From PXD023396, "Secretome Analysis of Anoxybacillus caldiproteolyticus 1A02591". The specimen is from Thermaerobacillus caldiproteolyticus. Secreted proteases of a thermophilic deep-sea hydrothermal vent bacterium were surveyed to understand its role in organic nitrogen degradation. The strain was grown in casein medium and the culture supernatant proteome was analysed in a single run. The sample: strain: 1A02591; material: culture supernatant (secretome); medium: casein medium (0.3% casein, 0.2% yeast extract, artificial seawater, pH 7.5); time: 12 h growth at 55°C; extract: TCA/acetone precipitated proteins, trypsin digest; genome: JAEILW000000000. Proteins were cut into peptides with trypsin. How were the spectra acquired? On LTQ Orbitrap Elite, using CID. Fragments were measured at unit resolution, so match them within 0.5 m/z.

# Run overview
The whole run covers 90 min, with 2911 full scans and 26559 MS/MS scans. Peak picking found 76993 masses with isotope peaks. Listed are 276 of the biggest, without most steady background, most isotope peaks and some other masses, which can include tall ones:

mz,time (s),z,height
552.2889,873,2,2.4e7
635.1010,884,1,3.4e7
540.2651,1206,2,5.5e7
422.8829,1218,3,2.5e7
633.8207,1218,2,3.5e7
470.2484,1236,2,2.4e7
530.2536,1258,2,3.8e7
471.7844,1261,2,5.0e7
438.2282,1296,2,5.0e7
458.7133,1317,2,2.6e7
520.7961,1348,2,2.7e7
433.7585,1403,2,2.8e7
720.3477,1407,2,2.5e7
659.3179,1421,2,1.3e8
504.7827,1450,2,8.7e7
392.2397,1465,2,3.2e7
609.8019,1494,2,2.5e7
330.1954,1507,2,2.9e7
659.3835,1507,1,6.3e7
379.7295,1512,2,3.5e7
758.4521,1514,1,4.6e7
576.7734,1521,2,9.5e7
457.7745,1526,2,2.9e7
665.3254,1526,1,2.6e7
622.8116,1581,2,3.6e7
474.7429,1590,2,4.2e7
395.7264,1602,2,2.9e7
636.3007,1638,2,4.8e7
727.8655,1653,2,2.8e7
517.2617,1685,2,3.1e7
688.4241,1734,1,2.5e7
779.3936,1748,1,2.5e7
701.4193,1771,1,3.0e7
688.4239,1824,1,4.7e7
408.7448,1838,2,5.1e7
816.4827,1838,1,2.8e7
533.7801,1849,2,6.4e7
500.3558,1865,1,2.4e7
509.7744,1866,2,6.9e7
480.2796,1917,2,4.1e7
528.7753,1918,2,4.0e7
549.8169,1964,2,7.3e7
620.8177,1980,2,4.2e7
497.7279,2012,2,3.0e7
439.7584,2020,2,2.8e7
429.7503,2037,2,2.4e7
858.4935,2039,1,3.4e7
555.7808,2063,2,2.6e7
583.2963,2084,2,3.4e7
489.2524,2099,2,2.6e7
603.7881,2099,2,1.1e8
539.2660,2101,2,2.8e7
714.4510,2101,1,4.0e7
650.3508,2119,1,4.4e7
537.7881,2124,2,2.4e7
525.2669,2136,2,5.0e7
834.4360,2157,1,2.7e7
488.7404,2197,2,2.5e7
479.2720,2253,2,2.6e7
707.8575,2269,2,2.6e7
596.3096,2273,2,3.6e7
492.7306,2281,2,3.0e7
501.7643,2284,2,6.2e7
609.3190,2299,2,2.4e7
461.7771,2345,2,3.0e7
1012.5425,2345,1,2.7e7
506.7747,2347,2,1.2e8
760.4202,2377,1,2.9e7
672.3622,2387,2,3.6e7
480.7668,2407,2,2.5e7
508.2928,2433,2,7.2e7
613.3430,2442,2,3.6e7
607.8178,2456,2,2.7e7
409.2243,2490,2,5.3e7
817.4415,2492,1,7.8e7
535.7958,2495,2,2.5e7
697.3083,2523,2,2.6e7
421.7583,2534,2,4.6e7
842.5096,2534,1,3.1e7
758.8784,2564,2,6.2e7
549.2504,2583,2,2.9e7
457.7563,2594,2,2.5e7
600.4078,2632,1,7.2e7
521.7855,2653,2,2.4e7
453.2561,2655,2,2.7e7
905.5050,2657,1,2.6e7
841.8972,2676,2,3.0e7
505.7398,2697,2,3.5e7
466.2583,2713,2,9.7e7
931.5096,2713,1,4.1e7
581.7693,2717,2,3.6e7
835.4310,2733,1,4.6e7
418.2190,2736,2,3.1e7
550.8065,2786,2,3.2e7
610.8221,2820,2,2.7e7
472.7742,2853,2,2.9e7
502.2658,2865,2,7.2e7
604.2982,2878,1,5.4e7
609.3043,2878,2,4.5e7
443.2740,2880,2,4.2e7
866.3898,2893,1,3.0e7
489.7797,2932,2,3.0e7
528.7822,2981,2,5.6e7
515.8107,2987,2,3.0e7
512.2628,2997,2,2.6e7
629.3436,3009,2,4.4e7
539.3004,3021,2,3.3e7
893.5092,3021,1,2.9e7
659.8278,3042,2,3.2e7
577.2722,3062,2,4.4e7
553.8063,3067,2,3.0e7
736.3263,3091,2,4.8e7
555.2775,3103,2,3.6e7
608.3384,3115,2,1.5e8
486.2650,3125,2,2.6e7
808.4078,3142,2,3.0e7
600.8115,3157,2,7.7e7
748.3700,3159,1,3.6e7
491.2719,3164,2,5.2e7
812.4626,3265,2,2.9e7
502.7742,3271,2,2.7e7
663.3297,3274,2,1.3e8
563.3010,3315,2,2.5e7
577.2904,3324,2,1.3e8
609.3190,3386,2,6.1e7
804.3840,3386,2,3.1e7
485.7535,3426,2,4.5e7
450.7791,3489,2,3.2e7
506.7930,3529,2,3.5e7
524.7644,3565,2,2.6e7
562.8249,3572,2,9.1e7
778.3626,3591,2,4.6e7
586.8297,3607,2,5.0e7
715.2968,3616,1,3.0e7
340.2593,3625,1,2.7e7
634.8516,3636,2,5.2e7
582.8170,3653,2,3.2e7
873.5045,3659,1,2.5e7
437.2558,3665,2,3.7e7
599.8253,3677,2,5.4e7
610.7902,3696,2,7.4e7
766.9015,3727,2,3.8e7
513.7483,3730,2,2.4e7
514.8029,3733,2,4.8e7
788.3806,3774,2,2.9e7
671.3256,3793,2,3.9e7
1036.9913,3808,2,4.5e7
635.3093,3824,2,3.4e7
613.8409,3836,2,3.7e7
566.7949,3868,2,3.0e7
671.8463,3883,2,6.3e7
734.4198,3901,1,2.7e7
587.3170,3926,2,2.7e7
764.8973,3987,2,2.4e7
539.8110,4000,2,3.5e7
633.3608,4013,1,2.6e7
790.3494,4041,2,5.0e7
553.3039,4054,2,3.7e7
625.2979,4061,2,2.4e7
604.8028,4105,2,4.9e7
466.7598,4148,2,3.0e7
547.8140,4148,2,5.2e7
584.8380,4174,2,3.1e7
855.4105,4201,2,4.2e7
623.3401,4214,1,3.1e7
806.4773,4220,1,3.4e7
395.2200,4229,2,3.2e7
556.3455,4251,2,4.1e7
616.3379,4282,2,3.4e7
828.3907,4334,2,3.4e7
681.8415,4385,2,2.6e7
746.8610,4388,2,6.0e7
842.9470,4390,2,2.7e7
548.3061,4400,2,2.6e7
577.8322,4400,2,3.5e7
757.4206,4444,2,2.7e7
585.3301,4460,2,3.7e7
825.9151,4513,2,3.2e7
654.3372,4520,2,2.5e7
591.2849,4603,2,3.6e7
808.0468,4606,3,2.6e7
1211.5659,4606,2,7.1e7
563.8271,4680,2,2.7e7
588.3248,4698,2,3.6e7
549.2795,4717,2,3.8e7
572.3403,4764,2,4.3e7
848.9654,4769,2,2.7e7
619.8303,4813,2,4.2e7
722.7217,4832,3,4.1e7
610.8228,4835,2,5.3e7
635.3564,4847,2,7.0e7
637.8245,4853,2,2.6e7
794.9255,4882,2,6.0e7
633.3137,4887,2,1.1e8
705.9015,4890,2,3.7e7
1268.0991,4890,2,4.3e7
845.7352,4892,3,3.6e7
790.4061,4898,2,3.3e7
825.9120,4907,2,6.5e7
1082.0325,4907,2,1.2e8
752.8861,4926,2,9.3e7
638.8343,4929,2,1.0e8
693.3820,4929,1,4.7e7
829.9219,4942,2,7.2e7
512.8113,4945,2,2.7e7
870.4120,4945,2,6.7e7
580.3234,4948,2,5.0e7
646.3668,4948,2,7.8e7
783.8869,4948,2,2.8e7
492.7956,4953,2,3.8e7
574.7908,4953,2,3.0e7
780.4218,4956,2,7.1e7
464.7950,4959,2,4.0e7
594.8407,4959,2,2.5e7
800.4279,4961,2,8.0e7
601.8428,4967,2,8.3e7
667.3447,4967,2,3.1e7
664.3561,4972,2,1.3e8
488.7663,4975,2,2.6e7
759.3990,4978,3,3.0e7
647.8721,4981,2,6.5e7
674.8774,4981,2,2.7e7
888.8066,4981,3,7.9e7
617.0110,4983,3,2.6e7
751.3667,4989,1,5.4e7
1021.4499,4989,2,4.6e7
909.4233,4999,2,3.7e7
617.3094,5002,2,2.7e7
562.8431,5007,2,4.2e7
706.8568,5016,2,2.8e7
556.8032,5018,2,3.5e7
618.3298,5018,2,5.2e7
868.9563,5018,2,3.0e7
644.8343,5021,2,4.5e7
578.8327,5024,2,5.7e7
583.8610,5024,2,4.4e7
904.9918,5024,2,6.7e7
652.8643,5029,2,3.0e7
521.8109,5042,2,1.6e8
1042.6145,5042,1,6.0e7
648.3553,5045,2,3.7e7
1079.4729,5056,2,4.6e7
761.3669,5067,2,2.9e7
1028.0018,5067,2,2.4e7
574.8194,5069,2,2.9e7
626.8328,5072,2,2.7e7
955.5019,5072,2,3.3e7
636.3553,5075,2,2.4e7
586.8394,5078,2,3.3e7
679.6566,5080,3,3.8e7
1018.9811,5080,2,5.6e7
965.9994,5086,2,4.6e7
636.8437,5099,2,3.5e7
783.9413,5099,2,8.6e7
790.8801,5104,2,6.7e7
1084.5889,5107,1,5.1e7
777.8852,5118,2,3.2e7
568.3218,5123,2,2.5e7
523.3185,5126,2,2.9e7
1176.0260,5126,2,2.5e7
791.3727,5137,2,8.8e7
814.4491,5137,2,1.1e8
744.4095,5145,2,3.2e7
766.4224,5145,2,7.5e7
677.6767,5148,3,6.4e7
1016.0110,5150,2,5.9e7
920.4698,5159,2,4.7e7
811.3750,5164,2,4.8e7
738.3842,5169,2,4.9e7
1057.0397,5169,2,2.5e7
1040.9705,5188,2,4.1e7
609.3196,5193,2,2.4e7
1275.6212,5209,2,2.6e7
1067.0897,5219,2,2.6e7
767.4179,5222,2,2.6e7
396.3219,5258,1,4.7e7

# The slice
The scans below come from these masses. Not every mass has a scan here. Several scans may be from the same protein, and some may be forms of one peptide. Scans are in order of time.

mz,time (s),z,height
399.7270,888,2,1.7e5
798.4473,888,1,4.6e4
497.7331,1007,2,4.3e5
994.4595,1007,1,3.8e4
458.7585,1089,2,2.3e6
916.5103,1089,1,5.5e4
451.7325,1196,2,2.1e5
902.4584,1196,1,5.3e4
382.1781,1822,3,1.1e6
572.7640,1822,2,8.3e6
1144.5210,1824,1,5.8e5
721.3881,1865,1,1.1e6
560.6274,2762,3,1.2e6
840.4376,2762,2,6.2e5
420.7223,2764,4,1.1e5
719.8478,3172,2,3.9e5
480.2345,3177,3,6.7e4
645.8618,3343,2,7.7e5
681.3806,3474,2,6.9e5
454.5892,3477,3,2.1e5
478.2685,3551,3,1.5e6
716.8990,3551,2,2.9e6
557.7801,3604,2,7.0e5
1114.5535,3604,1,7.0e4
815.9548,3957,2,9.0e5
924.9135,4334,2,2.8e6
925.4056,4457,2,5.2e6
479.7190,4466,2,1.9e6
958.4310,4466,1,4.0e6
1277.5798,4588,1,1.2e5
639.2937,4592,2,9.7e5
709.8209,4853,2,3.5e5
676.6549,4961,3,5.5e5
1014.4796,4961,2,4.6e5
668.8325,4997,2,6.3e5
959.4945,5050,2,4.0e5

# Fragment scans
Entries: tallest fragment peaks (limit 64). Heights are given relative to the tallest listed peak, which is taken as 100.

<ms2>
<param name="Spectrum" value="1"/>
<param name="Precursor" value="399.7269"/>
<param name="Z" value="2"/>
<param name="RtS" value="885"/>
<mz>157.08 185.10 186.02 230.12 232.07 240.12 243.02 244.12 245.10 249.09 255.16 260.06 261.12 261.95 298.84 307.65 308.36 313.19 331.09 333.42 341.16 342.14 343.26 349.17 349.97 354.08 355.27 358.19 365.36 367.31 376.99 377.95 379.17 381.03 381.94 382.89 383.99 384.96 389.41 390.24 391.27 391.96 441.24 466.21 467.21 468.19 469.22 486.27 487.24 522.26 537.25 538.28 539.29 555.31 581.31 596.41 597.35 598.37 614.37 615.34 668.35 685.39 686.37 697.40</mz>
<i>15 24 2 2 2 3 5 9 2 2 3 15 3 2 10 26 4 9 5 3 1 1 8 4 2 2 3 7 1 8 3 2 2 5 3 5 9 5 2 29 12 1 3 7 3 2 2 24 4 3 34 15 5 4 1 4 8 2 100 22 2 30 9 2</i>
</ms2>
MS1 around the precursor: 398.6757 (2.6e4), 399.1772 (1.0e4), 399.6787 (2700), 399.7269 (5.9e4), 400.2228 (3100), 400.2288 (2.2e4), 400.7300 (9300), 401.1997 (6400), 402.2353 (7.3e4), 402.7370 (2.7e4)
Matched peaks: 244.12 is y2; 358.19 is y3; 486.27 is y4; 614.37 is y5; 307.65 is y5++; 685.39 is y6; 185.10 is b2; 313.19 is b3; 441.24 is b4; 555.31 is b5; 597.35 is y5-NH3; 537.25 is b5-H2O; 157.08 is a2; 487.24 is y4 M+1; 598.37 is y5-NH3 M+1; 615.34 is y5 M+1; 686.37 is y6 M+1
Best hit: IAQQNPK (prob. 99%)

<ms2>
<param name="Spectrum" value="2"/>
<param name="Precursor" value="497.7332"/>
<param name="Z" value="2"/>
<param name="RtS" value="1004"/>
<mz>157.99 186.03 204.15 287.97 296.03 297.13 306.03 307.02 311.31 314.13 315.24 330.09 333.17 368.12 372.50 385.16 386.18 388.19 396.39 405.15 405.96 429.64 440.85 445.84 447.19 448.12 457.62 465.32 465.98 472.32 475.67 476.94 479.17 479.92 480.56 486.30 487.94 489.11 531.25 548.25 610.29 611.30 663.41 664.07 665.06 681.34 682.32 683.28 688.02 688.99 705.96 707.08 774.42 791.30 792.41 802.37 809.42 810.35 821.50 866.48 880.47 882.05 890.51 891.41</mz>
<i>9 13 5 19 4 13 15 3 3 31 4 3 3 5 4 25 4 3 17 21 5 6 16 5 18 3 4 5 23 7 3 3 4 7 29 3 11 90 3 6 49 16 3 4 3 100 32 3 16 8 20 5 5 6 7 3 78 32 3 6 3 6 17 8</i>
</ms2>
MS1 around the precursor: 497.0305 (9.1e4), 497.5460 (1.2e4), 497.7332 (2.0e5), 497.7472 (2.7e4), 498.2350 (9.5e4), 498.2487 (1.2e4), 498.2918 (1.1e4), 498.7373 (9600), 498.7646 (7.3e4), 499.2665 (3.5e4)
Matched peaks: 204.15 is y2; 333.17 is y3; 447.19 is y4; 610.29 is y5; 681.34 is y6; 809.42 is y7; 405.15 is y7++; 880.47 is y8; 440.85 is y8++; 186.03 is b2; 314.13 is b3; 385.16 is b4; 548.25 is b5; 792.41 is y7-NH3; 296.03 is b3-H2O; 297.13 is b3-NH3; 368.12 is b4-NH3; 531.25 is b5-NH3; 157.99 is a2; 489.11 is p-H2O++; 386.18 is b4 M+1; 448.12 is y4 M+1; 611.30 is y5 M+1; 682.32 is y6 M+1; 810.35 is y7 M+1
Best hit: NAQAYNEGK (prob. 99%)

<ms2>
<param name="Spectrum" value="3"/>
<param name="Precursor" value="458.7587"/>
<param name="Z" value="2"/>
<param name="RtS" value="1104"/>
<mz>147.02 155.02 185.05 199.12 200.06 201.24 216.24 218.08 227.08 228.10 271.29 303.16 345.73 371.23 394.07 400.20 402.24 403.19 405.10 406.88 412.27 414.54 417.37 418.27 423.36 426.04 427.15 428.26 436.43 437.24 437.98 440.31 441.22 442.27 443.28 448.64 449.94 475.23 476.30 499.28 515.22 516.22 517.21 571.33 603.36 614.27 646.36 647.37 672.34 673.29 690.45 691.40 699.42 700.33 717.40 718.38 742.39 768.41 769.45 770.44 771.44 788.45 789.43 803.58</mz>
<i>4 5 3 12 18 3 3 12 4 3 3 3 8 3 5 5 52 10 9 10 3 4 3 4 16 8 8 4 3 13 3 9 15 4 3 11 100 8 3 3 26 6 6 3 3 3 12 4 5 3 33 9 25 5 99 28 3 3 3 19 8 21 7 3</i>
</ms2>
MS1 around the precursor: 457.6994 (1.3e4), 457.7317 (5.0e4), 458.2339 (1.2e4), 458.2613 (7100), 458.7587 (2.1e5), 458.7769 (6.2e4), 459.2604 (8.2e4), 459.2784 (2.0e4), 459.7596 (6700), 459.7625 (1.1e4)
Matched peaks: 147.02 is y1; 303.16 is y3; 402.24 is y4; 517.21 is y5; 646.36 is y6; 717.40 is y7; 423.36 is y8++; 200.06 is b2; 271.29 is b3; 400.20 is b4; 515.22 is b5; 614.27 is b6; 770.44 is b8; 499.28 is y5-H2O; 699.42 is y7-H2O; 742.39 is a8; 449.94 is p-H2O++; 403.19 is y4 M+1; 516.22 is b5 M+1; 647.37 is y6 M+1; 718.38 is y7 M+1; 771.44 is b8 M+1
Best hit: AKAEDVGVK (prob. 98%)

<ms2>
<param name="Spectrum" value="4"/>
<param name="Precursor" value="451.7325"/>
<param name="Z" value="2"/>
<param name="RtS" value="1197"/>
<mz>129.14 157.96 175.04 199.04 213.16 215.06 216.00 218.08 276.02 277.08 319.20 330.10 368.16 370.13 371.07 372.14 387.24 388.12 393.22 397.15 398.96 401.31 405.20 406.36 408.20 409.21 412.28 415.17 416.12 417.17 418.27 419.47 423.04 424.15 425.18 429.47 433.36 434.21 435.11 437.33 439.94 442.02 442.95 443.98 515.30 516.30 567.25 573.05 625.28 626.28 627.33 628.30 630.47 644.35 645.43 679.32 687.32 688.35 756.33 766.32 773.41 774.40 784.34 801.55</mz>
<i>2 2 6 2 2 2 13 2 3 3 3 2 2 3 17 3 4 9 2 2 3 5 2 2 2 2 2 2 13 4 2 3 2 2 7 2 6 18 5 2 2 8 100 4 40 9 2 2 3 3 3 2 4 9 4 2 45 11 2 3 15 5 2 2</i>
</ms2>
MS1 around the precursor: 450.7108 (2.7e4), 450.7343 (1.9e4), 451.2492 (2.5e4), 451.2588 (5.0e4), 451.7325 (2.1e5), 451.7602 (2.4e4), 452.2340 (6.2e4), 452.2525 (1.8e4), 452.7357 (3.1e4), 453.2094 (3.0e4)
Matched peaks: 319.20 is y3; 515.30 is y5; 630.47 is y6; 687.32 is y7; 216.00 is b2; 388.12 is b4; 756.33 is b8; 129.14 is y1-H2O; 784.34 is y8-NH3; 370.13 is b4-H2O; 371.07 is b4-NH3; 442.95 is p-H2O++; 372.14 is b4-NH3 M+1; 516.30 is y5 M+1; 688.35 is y7 M+1
Best hit: TNGDPVTAK (prob. 99%)

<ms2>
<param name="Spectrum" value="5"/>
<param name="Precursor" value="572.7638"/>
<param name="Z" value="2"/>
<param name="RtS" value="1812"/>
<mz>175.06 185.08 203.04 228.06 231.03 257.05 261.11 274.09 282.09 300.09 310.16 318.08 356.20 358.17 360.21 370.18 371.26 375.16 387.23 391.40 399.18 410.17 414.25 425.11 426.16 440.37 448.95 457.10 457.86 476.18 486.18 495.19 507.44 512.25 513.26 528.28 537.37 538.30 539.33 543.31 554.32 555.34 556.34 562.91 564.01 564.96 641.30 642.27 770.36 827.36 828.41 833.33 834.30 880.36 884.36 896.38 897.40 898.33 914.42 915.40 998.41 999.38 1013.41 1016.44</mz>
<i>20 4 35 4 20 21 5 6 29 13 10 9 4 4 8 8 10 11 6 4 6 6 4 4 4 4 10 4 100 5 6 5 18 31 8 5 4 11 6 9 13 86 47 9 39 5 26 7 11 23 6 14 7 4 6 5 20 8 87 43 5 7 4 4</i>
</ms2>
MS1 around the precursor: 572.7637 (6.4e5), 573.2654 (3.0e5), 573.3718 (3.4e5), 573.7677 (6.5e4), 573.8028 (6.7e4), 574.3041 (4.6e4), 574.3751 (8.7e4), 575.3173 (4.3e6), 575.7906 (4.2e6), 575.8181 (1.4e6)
Matched peaks: 261.11 is y2; 375.16 is y3; 512.25 is y4; 641.30 is y5; 827.36 is y6; 414.25 is y6++; 914.42 is y7; 457.86 is y7++; 1013.41 is y8; 507.44 is y8++; 231.03 is b2; 318.08 is b3; 770.36 is b6; 884.36 is b7; 998.41 is b8; 358.17 is y3-NH3; 495.19 is y4-NH3; 896.38 is y7-H2O; 897.40 is y7-NH3; 448.95 is y7-H2O++; 300.09 is b3-H2O; 486.18 is b4-H2O; 203.04 is a2; 476.18 is a4; 564.01 is p-H2O++; 513.26 is y4 M+1; 642.27 is y5 M+1; 828.41 is y6 M+1; 898.33 is y7-NH3 M+1; 915.40 is y7 M+1
Best hit: MVSWEHNNK (prob. 99%)

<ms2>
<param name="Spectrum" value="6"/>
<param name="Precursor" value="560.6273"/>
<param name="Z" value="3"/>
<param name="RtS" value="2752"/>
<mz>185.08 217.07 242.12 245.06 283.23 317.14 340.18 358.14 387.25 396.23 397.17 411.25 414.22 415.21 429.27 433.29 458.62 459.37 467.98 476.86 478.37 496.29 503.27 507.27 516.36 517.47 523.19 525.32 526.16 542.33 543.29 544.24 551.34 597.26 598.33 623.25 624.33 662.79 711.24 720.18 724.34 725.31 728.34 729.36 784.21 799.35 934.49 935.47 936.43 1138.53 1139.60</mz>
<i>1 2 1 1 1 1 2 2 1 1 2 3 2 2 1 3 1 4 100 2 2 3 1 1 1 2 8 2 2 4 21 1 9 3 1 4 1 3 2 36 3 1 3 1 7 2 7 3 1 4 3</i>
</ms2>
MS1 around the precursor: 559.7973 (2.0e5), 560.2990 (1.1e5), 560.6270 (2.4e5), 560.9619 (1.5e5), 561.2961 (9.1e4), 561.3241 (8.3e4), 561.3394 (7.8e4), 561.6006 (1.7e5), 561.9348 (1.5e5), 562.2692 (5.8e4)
Matched peaks: 597.26 is y5; 728.34 is y6; 799.35 is y7; 1138.53 is y10; 662.79 is y12++; 720.18 is y13++; 784.21 is y14++; 934.49 is b9-H2O; 467.98 is b9-H2O++; 598.33 is y5 M+1; 729.36 is y6 M+1; 1139.60 is y10 M+1
Best hit: IKDGKPELAMAESYK (prob. 99%)

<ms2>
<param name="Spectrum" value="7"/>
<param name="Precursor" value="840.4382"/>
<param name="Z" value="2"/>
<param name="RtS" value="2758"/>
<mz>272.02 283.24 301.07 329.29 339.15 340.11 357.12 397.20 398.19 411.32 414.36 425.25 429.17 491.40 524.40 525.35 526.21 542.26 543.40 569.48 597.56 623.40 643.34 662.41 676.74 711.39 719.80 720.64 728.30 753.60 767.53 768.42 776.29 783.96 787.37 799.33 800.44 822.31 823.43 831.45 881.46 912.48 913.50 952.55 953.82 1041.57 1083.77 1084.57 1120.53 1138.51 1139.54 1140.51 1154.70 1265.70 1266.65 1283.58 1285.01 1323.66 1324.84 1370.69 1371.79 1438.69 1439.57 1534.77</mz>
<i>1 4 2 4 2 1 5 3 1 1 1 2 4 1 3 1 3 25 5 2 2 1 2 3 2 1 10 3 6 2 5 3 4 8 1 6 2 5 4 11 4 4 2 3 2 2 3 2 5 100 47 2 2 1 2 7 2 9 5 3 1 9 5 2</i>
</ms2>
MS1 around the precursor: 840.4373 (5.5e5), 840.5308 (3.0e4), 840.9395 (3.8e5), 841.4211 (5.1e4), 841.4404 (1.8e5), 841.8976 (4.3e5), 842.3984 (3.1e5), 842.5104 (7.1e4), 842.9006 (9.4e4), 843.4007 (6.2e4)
The same neutral mass as scan 6, at another charge and at about the same time. Recurring here: scan 6's y6, y7, y10, y12++, y13++ and y14++.
Matched peaks: 526.21 is y4; 728.30 is y6; 799.33 is y7; 912.48 is y8; 1138.51 is y10; 1323.66 is y12; 662.41 is y12++; 1438.69 is y13; 719.80 is y13++; 783.96 is y14++; 357.12 is b3; 542.26 is b5; 768.42 is b7; 881.46 is b8; 952.55 is b9; 1283.58 is b12; 1370.69 is b13; 1120.53 is y10-H2O; 339.15 is b3-H2O; 524.40 is b5-H2O; 329.29 is a3; 831.45 is p-H2O++; 543.40 is b5 M+1; 800.44 is y7 M+1; 913.50 is y8 M+1; 1139.54 is y10 M+1; 1324.84 is y12 M+1; 1371.79 is b13 M+1; 1439.57 is y13 M+1
Best hit: IKDGKPELAMAESYK (prob. 99%)

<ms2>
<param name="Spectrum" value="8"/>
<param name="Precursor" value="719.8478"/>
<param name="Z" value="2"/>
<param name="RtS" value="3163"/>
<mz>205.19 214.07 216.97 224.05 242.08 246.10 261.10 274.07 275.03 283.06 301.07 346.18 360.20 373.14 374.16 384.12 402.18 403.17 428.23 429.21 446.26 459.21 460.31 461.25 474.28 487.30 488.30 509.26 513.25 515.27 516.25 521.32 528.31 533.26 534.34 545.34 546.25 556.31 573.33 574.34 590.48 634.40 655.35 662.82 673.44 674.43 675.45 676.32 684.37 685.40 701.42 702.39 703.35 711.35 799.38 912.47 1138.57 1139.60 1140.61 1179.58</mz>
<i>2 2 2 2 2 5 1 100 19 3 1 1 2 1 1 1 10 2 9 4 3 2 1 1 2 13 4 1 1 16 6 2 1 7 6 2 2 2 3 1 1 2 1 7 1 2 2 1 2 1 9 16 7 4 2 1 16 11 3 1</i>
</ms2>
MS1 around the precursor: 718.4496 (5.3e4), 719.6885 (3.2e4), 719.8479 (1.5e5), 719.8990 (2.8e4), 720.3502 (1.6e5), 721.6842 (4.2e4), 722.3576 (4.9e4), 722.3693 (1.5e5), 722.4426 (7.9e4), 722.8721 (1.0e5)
Matched peaks: 1138.57 is y10; 283.06 is b3-H2O; 1139.60 is y10 M+1
Best hit: DGKPELAMAESYK (prob. 90%)

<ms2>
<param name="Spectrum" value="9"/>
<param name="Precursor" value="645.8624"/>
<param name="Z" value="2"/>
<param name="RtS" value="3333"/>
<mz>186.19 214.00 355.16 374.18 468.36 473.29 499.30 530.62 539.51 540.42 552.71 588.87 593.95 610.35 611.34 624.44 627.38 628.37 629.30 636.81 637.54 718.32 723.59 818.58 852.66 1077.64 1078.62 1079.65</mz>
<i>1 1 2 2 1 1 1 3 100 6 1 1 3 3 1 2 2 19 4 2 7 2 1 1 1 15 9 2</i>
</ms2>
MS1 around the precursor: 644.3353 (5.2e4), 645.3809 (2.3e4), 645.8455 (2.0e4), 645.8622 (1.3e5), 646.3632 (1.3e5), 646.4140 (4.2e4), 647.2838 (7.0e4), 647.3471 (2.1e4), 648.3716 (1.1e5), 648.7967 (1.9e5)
Matched peaks: 374.18 is y3; 473.29 is y4; 610.35 is y5; 1077.64 is y9; 539.51 is y9++; 636.81 is p-H2O++; 611.34 is y5 M+1; 1078.62 is y9 M+1
Best hit: NVPQELHVNIK (prob. 99%)

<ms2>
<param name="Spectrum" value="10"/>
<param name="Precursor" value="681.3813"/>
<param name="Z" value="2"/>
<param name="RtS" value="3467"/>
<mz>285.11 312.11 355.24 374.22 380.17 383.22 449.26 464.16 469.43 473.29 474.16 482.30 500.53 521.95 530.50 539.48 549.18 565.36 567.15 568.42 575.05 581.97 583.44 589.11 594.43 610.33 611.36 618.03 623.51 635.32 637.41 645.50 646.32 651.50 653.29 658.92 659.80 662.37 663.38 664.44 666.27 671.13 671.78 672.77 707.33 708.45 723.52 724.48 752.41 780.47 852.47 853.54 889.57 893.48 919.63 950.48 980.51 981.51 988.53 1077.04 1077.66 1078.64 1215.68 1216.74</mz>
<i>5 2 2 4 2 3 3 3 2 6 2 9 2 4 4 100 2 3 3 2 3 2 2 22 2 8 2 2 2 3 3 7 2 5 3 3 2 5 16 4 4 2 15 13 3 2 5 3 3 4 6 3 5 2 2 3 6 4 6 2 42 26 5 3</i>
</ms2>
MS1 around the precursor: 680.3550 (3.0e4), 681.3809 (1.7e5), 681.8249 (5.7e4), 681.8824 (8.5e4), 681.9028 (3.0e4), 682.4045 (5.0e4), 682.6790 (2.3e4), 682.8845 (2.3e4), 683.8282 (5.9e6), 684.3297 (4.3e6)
Against scan 9, this peptide measures about 71.04 Da heavier. The peaks in common include that scan's y3, y4, y5, y9 and y9++.
Matched peaks: 374.22 is y3; 473.29 is y4; 610.33 is y5; 723.52 is y6; 852.47 is y7; 980.51 is y8; 1077.66 is y9; 539.48 is y9++; 589.11 is y10++; 285.11 is b3; 752.41 is b7; 889.57 is b8; 988.53 is b9; 1215.68 is b11; 482.30 is a5; 474.16 is y4 M+1; 724.48 is y6 M+1; 853.54 is y7 M+1; 981.51 is y8 M+1; 1078.64 is y9 M+1; 1216.74 is b11 M+1
Best hit: ANVPQELHVNIK (prob. 99%)

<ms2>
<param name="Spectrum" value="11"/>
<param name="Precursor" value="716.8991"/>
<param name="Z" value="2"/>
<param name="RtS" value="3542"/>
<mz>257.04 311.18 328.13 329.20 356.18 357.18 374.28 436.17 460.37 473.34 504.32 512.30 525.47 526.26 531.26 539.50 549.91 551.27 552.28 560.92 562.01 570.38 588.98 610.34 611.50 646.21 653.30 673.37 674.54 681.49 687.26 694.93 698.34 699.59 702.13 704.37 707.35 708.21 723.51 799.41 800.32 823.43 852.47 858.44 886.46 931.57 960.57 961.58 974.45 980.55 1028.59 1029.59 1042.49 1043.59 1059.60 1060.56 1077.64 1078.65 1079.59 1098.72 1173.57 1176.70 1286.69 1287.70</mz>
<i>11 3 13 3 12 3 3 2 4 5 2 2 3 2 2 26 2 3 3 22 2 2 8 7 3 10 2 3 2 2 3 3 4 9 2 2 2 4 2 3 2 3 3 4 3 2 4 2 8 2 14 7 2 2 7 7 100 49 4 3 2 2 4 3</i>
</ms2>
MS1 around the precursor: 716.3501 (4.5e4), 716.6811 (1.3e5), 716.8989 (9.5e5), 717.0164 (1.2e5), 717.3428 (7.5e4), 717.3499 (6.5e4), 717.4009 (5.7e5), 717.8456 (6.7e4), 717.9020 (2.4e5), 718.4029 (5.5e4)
Relative to scan 10, the neutral mass is about 71.04 Da heavier. Recurring here: that scan's y3, y4, y5, y6, y7, y9, y9++ and y10++. Shifted by that mass: that scan's b3 to 356.18 (b4 here), b7 to 823.43 (b8 here), b8 to 960.57 (b9 here), b11 to 1286.69 (b12 here).
Matched peaks: 374.28 is y3; 473.34 is y4; 610.34 is y5; 723.51 is y6; 852.47 is y7; 1077.64 is y9; 539.50 is y9++; 588.98 is y10++; 646.21 is y11++; 681.49 is y12++; 257.04 is b3; 356.18 is b4; 823.43 is b8; 960.57 is b9; 1173.57 is b11; 1286.69 is b12; 328.13 is a4; 611.50 is y5 M+1; 961.58 is b9 M+1; 1078.65 is y9 M+1; 1287.70 is b12 M+1
Best hit: AANVPQELHVNIK (prob. 99%)

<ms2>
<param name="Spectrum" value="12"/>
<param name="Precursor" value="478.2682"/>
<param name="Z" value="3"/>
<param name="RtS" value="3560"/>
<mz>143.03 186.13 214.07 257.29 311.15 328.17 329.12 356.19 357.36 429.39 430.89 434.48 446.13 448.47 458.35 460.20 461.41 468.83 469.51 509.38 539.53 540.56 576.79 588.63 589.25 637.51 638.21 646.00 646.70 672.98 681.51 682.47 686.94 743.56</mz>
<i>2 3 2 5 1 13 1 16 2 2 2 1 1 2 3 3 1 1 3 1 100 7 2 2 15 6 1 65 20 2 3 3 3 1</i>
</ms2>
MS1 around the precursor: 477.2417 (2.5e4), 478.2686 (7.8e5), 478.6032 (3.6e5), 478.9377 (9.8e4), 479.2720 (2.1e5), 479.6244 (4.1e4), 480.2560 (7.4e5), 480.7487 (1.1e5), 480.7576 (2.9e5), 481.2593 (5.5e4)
The same neutral mass as scan 11, at another charge and at about the same time. Shared peaks include scan 11's b3, y9++, y10++, y11++ and y12++.
Matched peaks: 539.53 is y9++; 589.25 is y10++; 646.00 is y11++; 681.51 is y12++; 143.03 is b2; 257.29 is b3; 328.17 is a4; 356.19 is b4 or y3-H2O
Best hit: AANVPQELHVNIK (prob. 90%)

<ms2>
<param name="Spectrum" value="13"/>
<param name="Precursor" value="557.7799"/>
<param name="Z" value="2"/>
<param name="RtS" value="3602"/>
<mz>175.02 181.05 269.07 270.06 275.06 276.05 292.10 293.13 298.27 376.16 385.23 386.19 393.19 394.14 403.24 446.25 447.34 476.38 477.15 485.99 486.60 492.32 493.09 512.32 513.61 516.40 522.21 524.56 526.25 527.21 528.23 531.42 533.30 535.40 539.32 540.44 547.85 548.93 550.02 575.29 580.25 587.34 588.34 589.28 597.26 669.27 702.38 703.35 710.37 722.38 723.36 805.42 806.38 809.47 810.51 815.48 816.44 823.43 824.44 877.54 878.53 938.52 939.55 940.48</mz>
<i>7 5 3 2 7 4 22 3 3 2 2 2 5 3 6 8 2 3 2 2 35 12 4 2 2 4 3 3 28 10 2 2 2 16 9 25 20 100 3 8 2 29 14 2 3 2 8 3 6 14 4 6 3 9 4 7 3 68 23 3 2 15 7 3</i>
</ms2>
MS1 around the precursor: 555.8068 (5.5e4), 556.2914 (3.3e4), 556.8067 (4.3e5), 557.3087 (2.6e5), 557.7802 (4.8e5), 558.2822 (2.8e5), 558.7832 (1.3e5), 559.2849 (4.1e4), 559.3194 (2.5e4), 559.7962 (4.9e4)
Matched peaks: 175.02 is y1; 446.25 is y4; 575.29 is y5; 722.38 is y6; 823.43 is y7; 476.38 is y8++; 292.10 is b2; 393.19 is b3; 669.27 is b5; 805.42 is y7-H2O; 275.06 is b2-NH3; 376.16 is b3-NH3; 522.21 is b4-H2O; 548.93 is p-H2O++; 447.34 is y4 M+1; 723.36 is y6 M+1; 824.44 is y7 M+1
Best hit: YQTFEGLTR (prob. 99%)

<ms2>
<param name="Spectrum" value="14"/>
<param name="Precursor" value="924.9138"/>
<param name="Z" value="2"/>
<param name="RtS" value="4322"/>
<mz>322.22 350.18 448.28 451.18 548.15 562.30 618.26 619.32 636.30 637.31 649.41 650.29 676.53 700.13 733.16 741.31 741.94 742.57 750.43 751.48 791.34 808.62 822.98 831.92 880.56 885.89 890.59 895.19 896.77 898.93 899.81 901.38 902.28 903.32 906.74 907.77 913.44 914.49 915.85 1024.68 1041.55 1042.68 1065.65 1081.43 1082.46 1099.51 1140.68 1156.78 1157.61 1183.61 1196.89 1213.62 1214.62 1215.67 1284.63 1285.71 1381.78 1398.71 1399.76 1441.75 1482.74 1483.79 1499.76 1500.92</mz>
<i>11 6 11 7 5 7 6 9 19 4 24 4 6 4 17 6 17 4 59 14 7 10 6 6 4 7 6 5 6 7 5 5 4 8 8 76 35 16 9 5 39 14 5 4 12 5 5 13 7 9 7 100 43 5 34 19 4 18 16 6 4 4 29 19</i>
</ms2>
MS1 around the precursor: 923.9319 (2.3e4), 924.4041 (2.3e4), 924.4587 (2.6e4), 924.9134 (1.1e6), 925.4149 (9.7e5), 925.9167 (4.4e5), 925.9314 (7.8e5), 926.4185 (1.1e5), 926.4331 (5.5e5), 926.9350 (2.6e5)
Matched peaks: 448.28 is y4; 562.30 is y5; 649.41 is y6; 750.43 is y7; 913.44 is y8; 1041.55 is y9; 1156.78 is y10; 1213.62 is y11; 1284.63 is y12; 1398.71 is y13; 1499.76 is y14; 831.92 is y15++; 350.18 is b2; 451.18 is b3; 636.30 is b5; 1099.51 is b9; 1482.74 is y14-NH3; 548.15 is b4-NH3; 618.26 is b5-H2O; 619.32 is b5-NH3; 791.34 is b7-NH3; 1081.43 is b9-H2O; 1082.46 is b9-NH3; 1183.61 is b10-NH3; 1441.75 is b13-NH3; 322.22 is a2; 915.85 is p-H2O++; 637.31 is b5 M+1; 650.29 is y6 M+1; 751.48 is y7 M+1; 914.49 is y8 M+1; 1042.68 is y9 M+1; 1157.61 is y10 M+1; 1214.62 is y11 M+1; 1285.71 is y12 M+1; 1399.76 is y13 M+1; 1483.79 is y14-NH3 M+1; 1500.92 is y14 M+1
Best hit: WYTNAGDQYTSNGPFK (prob. 99%)

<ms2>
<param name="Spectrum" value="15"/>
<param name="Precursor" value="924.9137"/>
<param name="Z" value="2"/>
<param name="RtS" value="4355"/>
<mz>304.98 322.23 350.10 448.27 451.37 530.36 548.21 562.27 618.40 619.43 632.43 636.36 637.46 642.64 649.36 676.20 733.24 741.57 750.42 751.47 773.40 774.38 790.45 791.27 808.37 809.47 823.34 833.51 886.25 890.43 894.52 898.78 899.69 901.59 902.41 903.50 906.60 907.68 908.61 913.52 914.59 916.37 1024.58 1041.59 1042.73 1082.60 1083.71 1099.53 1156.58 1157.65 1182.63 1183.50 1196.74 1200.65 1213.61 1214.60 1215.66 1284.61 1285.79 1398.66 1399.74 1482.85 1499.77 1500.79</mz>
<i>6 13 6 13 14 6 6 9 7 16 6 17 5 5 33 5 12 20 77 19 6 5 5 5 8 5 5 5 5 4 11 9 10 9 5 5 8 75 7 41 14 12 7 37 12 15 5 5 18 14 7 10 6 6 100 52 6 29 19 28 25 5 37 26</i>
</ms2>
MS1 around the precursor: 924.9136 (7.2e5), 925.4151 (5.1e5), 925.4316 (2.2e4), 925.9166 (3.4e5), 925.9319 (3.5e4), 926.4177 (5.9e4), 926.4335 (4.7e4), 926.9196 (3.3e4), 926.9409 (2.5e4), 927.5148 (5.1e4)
Same precursor as scan 14. The peaks in common include scan 14's y7, y8, y9, y10, y11, y12, y13 and y14.
Matched peaks: 448.27 is y4; 562.27 is y5; 649.36 is y6; 750.42 is y7; 913.52 is y8; 1041.59 is y9; 1156.58 is y10; 1213.61 is y11; 1284.61 is y12; 1398.66 is y13; 1499.77 is y14; 350.10 is b2; 451.37 is b3; 636.36 is b5; 808.37 is b7; 1099.53 is b9; 1200.65 is b10; 632.43 is y6-NH3; 1024.58 is y9-NH3; 741.57 is y14-H2O++; 548.21 is b4-NH3; 618.40 is b5-H2O; 619.43 is b5-NH3; 676.20 is b6-NH3; 790.45 is b7-H2O; 791.27 is b7-NH3; 1182.63 is b10-H2O; 1183.50 is b10-NH3; 322.23 is a2; 637.46 is b5 M+1; 751.47 is y7 M+1; 809.47 is b7 M+1; 914.59 is y8 M+1; 1042.73 is y9 M+1; 1157.65 is y10 M+1; 1214.60 is y11 M+1; 1285.79 is y12 M+1; 1399.74 is y13 M+1; 1500.79 is y14 M+1
Best hit: WYTNAGDQYTSNGPFK (prob. 99%)

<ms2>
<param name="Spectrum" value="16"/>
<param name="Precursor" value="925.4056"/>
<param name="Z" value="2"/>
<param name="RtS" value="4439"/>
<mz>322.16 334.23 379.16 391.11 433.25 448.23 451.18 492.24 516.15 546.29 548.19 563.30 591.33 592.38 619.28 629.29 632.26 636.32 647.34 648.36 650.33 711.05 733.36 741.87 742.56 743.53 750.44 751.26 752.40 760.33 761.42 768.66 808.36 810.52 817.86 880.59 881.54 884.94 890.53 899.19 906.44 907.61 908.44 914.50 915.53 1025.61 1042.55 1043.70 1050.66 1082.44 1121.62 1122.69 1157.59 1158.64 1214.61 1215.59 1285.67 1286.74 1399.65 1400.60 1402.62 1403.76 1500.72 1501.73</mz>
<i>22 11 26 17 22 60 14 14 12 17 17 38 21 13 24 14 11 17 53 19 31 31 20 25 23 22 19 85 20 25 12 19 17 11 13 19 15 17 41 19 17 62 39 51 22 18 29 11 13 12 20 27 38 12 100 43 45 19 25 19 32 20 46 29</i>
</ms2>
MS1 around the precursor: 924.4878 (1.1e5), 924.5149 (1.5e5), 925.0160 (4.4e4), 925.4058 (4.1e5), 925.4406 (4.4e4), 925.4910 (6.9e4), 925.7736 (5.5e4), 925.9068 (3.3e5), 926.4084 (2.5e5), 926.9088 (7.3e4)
Compared with scan 14, this peptide measures about 0.98 Da heavier. The peaks in common include scan 14's b3, b5 and y4.
Matched peaks: 448.23 is y4; 563.30 is y5; 650.33 is y6; 914.50 is y8; 1042.55 is y9; 1157.59 is y10; 1214.61 is y11; 1285.67 is y12; 1399.65 is y13; 1500.72 is y14; 451.18 is b3; 636.32 is b5; 808.36 is b7; 1402.62 is b12; 546.29 is y5-NH3; 733.36 is y7-H2O; 433.25 is b3-H2O; 548.19 is b4-NH3; 619.28 is b5-NH3; 1082.44 is b9-NH3; 322.16 is a2; 751.26 is y7 or y14++; 915.53 is y8 M+1; 1043.70 is y9 M+1; 1158.64 is y10 M+1; 1215.59 is y11 M+1; 1286.74 is y12 M+1; 1400.60 is y13 M+1; 1403.76 is b12 M+1; 1501.73 is y14 M+1
Best hit: WYTNAGDQYTSN(+0.98)GPFK (prob. 99%)

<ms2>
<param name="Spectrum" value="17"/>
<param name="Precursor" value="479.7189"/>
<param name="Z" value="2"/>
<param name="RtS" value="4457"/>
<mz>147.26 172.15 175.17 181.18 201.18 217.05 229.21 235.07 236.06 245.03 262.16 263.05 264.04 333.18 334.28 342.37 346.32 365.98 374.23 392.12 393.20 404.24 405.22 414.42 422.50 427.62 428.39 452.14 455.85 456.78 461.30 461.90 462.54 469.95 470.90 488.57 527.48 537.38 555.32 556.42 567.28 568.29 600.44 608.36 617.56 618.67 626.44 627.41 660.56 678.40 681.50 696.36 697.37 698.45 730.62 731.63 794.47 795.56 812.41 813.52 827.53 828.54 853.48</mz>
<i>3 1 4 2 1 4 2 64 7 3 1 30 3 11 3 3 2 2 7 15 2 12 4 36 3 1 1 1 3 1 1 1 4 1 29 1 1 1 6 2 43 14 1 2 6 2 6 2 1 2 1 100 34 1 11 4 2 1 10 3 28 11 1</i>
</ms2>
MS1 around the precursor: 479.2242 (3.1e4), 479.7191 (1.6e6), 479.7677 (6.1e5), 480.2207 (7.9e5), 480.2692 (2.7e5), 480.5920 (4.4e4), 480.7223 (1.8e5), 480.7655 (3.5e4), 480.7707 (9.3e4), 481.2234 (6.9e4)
Matched peaks: 147.26 is y1; 333.18 is y2; 404.24 is y3; 567.28 is y4; 696.36 is y5; 263.05 is b2; 392.12 is b3; 555.32 is b4; 812.41 is b6; 245.03 is b2-H2O; 374.23 is b3-H2O; 235.07 is a2; 470.90 is p-H2O++; 393.20 is b3 M+1; 405.22 is y3 M+1; 556.42 is b4 M+1; 568.29 is y4 M+1; 697.37 is y5 M+1; 813.52 is b6 M+1
Best hit: DFEYAWK (prob. 99%)

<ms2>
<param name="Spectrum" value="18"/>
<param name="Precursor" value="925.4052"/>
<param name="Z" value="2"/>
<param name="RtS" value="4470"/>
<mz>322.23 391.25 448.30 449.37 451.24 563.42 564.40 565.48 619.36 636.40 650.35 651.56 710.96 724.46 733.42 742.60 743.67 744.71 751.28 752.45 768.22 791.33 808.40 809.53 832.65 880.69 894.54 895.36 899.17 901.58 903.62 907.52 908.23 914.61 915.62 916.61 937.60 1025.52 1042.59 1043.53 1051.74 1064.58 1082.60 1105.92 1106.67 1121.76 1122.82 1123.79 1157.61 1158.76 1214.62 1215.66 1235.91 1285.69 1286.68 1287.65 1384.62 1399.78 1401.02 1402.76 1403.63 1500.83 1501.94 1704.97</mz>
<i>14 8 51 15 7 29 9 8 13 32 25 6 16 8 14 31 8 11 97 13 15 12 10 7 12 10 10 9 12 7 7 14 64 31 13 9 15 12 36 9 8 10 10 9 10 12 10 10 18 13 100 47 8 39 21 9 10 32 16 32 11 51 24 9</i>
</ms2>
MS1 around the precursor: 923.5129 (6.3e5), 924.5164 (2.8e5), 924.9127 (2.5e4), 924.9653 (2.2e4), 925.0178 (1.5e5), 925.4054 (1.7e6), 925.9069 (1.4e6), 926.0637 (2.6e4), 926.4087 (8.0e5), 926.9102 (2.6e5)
The same precursor as scan 16. Shared peaks include scan 16's y6, y8, y9, y10, y11, y12, y13 and y14.
Matched peaks: 391.25 is y3; 448.30 is y4; 563.42 is y5; 650.35 is y6; 914.61 is y8; 1042.59 is y9; 1157.61 is y10; 1214.62 is y11; 1285.69 is y12; 1399.78 is y13; 1500.83 is y14; 832.65 is y15++; 451.24 is b3; 636.40 is b5; 808.40 is b7; 1402.76 is b12; 733.42 is y7-H2O; 1025.52 is y9-NH3; 619.36 is b5-NH3; 791.33 is b7-NH3; 1082.60 is b9-NH3; 1384.62 is b12-H2O; 322.23 is a2; 751.28 is y7 or y14++; 449.37 is y4 M+1; 564.40 is y5 M+1; 915.62 is y8 M+1; 1043.53 is y9 M+1; 1158.76 is y10 M+1; 1215.66 is y11 M+1; 1286.68 is y12 M+1; 1403.63 is b12 M+1; 1501.94 is y14 M+1
Best hit: WYTNAGDQYTSN(+0.98)GPFK (prob. 98%)

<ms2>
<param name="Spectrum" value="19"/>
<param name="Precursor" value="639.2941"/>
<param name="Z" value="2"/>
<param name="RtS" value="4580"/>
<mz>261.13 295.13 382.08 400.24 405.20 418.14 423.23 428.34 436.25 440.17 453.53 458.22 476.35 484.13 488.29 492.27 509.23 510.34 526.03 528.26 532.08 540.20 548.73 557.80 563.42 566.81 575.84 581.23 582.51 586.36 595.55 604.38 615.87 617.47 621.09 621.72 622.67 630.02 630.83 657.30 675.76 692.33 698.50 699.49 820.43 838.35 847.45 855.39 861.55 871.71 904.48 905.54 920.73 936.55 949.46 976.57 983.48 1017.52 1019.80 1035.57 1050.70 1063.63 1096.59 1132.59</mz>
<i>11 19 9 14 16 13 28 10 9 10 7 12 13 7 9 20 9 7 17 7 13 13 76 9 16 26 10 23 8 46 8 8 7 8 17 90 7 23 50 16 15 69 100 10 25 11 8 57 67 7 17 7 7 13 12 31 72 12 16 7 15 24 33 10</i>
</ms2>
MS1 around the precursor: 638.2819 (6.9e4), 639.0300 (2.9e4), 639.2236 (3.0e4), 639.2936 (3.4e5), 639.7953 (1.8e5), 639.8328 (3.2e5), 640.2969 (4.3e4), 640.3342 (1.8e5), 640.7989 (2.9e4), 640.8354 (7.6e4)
Matched peaks: 295.13 is y2; 423.23 is y3; 586.36 is y4; 657.30 is y5; 820.43 is y6; 1035.57 is y8; 458.22 is b4; 692.33 is b6; 855.39 is b7; 983.48 is b8; 1096.59 is b9; 405.20 is y3-H2O; 1017.52 is y8-H2O; 440.17 is b4-H2O; 604.38 is b5-NH3; 838.35 is b7-NH3
Best hit: NQSQYAYQLY (prob. 99%)

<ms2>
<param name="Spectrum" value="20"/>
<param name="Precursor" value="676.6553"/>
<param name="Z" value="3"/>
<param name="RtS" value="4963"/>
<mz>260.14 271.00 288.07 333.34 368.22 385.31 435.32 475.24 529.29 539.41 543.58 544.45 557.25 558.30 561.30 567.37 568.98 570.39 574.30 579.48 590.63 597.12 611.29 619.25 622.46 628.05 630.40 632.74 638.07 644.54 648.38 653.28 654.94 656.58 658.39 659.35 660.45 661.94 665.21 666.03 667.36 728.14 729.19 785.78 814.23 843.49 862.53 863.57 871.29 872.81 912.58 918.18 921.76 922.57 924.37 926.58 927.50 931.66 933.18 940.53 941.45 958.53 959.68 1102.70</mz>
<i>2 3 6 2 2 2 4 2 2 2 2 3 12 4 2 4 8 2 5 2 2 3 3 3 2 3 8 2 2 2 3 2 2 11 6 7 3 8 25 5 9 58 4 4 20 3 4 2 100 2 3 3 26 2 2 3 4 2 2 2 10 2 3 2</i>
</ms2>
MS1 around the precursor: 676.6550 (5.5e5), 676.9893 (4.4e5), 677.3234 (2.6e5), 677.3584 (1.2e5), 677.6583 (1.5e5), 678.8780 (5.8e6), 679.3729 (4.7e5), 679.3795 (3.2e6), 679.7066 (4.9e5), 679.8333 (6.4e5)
Matched peaks: 567.37 is y4; 843.49 is y6; 958.53 is y7; 579.48 is y9++; 728.14 is y12++; 814.23 is y14++; 921.76 is y16++; 288.07 is b2; 574.30 is b5; 557.25 is b5-NH3; 260.14 is a2; 871.29 is y15++ or b8; 941.45 is b16++ or y7-NH3; 558.30 is b5-NH3 M+1
Best hit: WTNGDPVTAKDFEYAWK (prob. 99%)

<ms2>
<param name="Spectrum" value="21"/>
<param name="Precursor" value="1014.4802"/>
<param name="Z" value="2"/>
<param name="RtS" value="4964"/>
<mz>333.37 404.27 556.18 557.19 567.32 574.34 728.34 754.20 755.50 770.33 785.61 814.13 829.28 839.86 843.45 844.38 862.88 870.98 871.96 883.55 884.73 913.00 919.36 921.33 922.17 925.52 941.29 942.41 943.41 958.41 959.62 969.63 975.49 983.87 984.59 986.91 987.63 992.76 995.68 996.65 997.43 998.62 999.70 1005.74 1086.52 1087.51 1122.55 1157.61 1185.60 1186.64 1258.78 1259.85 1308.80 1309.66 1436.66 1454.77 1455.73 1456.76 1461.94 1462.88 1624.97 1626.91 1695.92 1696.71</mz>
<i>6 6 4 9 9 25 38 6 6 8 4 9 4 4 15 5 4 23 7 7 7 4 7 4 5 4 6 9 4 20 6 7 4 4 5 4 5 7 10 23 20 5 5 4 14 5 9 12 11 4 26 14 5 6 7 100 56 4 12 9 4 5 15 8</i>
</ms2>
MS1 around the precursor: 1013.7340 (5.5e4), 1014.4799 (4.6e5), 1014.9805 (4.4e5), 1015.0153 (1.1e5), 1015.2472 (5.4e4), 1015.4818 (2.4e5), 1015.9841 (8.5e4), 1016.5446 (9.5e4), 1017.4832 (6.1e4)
Same neutral mass as scan 20, in a different charge state and at about the same time. Shared peaks include that scan's b5, y4, y6, y7, y12++ and y14++.
Matched peaks: 333.37 is y2; 404.27 is y3; 567.32 is y4; 843.45 is y6; 958.41 is y7; 1086.52 is y8; 1157.61 is y9; 1258.78 is y10; 1454.77 is y12; 728.34 is y12++; 785.61 is y13++; 1626.91 is y14; 814.13 is y14++; 870.98 is y15++; 574.34 is b5; 770.33 is b7; 942.41 is b9; 1185.60 is b11; 1461.94 is b13; 1624.97 is b14; 1695.92 is b15; 1436.66 is y12-H2O; 556.18 is b5-H2O; 557.19 is b5-NH3; 925.52 is b9-NH3; 1005.74 is p-H2O++; 844.38 is y6 M+1; 943.41 is b9 M+1; 1087.51 is y8 M+1; 1186.64 is b11 M+1; 1259.85 is y10 M+1; 1455.73 is y12 M+1; 1462.88 is b13 M+1
Best hit: WTNGDPVTAKDFEYAWK (prob. 99%)

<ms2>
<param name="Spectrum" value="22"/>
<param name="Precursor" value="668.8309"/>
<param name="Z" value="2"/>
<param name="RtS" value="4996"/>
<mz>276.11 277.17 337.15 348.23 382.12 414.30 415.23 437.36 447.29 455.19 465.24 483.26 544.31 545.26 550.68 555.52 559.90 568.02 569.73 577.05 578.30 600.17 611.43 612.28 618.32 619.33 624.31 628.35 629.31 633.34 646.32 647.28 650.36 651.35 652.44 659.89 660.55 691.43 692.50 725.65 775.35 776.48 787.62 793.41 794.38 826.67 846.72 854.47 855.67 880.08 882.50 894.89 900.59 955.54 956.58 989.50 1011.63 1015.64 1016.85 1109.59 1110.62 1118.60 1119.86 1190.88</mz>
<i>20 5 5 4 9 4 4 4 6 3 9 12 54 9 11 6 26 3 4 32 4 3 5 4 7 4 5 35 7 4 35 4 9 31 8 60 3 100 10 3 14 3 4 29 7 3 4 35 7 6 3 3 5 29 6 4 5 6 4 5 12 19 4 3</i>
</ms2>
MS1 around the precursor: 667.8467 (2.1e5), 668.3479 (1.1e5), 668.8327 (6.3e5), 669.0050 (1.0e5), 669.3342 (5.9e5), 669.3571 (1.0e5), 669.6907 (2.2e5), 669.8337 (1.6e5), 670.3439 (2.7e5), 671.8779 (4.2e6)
Matched peaks: 348.23 is y3; 447.29 is y4; 544.31 is y5; 691.43 is y6; 854.47 is y7; 955.54 is y8; 1118.60 is y9; 559.90 is y9++; 633.34 is y10++; 382.12 is b3; 483.26 is b4; 646.32 is b5; 793.41 is b6; 989.50 is b8; 465.24 is b4-H2O; 628.35 is b5-H2O; 775.35 is b6-H2O; 455.19 is a4; 618.32 is a5; 659.89 is p-H2O++; 545.26 is y5 M+1; 629.31 is b5-H2O M+1; 647.28 is b5 M+1; 692.50 is y6 M+1; 776.48 is b6-H2O M+1; 794.38 is b6 M+1; 855.67 is y7 M+1; 956.58 is y8 M+1
Best hit: AFYTYFPVNSK (prob. 99%)

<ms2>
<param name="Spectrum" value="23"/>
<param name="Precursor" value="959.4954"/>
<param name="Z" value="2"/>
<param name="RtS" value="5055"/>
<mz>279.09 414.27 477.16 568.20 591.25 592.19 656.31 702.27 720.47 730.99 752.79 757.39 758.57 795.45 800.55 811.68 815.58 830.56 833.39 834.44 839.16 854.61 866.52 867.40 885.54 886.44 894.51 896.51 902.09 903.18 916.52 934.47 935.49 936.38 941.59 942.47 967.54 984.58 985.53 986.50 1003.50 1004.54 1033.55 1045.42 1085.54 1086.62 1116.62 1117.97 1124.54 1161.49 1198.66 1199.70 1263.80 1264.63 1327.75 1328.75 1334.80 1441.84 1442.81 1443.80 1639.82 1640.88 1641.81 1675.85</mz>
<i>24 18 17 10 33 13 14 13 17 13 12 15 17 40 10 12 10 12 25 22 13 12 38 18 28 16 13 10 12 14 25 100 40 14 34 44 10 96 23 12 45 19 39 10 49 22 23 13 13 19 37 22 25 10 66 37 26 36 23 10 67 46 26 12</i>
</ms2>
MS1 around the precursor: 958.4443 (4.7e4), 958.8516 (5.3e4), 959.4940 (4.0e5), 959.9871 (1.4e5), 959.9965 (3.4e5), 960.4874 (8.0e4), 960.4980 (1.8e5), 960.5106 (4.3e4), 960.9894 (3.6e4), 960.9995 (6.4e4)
Matched peaks: 279.09 is y2; 477.16 is y4; 591.25 is y5; 720.47 is y6; 833.39 is y7; 934.47 is y8; 1033.55 is y9; 1161.49 is y10; 757.39 is b7; 885.54 is b8; 984.58 is b9; 1085.54 is b10; 1198.66 is b11; 1327.75 is b12; 1441.84 is b13; 1639.82 is b15; 702.27 is y6-H2O; 916.52 is y8-H2O; 967.54 is b9-NH3; 592.19 is y5 M+1; 886.44 is b8 M+1; 935.49 is y8 M+1; 985.53 is b9 M+1; 1086.62 is b10 M+1; 1199.70 is b11 M+1; 1328.75 is b12 M+1; 1442.81 is b13 M+1; 1640.88 is b15 M+1
Best hit: AIDDKTLQVTLENPTPY (prob. 99%)

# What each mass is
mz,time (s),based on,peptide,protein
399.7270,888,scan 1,IAQQNPK,Oligopeptide transport system substrate-binding protein (A0A7W0BXU7)
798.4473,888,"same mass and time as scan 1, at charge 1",IAQQNPK,Oligopeptide transport system substrate-binding protein (A0A7W0BXU7)
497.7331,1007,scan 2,NAQAYNEGK,Oligopeptide transport system substrate-binding protein (A0A7W0BXU7)
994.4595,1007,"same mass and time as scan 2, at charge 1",NAQAYNEGK,Oligopeptide transport system substrate-binding protein (A0A7W0BXU7)
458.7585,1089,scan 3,AKAEDVGVK,Oligopeptide transport system substrate-binding protein (A0A7W0BXU7)
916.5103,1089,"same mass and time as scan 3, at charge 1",AKAEDVGVK,Oligopeptide transport system substrate-binding protein (A0A7W0BXU7)
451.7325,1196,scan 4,TNGDPVTAK,Oligopeptide transport system substrate-binding protein (A0A7W0BXU7)
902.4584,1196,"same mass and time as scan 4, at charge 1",TNGDPVTAK,Oligopeptide transport system substrate-binding protein (A0A7W0BXU7)
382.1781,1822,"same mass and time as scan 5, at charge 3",MVSWEHNNK,Oligopeptide transport system substrate-binding protein (A0A7W0BXU7)
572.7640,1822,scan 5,MVSWEHNNK,Oligopeptide transport system substrate-binding protein (A0A7W0BXU7)
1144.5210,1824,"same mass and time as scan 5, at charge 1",MVSWEHNNK,Oligopeptide transport system substrate-binding protein (A0A7W0BXU7)
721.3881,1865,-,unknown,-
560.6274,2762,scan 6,IKDGKPELAMAESYK,Oligopeptide transport system substrate-binding protein (A0A7W0BXU7)
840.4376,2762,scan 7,IKDGKPELAMAESYK,Oligopeptide transport system substrate-binding protein (A0A7W0BXU7)
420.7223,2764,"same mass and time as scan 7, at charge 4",IKDGKPELAMAESYK,Oligopeptide transport system substrate-binding protein (A0A7W0BXU7)
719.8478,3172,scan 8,DGKPELAMAESYK,Oligopeptide transport system substrate-binding protein (A0A7W0BXU7)
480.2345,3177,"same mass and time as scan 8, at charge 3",DGKPELAMAESYK,Oligopeptide transport system substrate-binding protein (A0A7W0BXU7)
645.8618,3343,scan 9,NVPQELHVNIK,Oligopeptide transport system substrate-binding protein (A0A7W0BXU7)
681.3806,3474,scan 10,ANVPQELHVNIK,Oligopeptide transport system substrate-binding protein (A0A7W0BXU7)
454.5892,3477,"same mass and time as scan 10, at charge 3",ANVPQELHVNIK,Oligopeptide transport system substrate-binding protein (A0A7W0BXU7)
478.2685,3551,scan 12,AANVPQELHVNIK,Oligopeptide transport system substrate-binding protein (A0A7W0BXU7)
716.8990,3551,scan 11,AANVPQELHVNIK,Oligopeptide transport system substrate-binding protein (A0A7W0BXU7)
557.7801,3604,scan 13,YQTFEGLTR,Oligopeptide transport system substrate-binding protein (A0A7W0BXU7)
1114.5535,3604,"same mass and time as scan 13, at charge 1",YQTFEGLTR,Oligopeptide transport system substrate-binding protein (A0A7W0BXU7)
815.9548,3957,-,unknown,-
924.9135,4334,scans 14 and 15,WYTNAGDQYTSNGPFK,Oligopeptide transport system substrate-binding protein (A0A7W0BXU7)
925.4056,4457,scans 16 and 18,WYTNAGDQYTSN(+0.98)GPFK,Oligopeptide transport system substrate-binding protein (A0A7W0BXU7)
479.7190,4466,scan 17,DFEYAWK,Oligopeptide transport system substrate-binding protein (A0A7W0BXU7)
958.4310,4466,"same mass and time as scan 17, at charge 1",DFEYAWK,Oligopeptide transport system substrate-binding protein (A0A7W0BXU7)
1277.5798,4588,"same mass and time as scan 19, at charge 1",NQSQYAYQLY,Oligopeptide transport system substrate-binding protein (A0A7W0BXU7)
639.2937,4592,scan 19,NQSQYAYQLY,Oligopeptide transport system substrate-binding protein (A0A7W0BXU7)
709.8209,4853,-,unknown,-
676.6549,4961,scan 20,WTNGDPVTAKDFEYAWK,Oligopeptide transport system substrate-binding protein (A0A7W0BXU7)
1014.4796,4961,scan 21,WTNGDPVTAKDFEYAWK,Oligopeptide transport system substrate-binding protein (A0A7W0BXU7)
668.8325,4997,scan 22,AFYTYFPVNSK,Oligopeptide transport system substrate-binding protein (A0A7W0BXU7)
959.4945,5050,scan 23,AIDDKTLQVTLENPTPY,Oligopeptide transport system substrate-binding protein (A0A7W0BXU7)

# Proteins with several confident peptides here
- Scans 1, 2, 3, 4, 5, 6, 7, 8, 9, 10, 11, 12, 13, 14, 15, 16, 17, 18, 19, 20, 21, 22 and 23: 17 peptides of Oligopeptide transport system substrate-binding protein (HNR31_001697, A0A7W0BXU7, Thermaerobacillus caldiproteolyticus). These scans cover residues 42-54, 75-98, 115-131, 138-147, 151-185 and 191-233 of its 548 residues.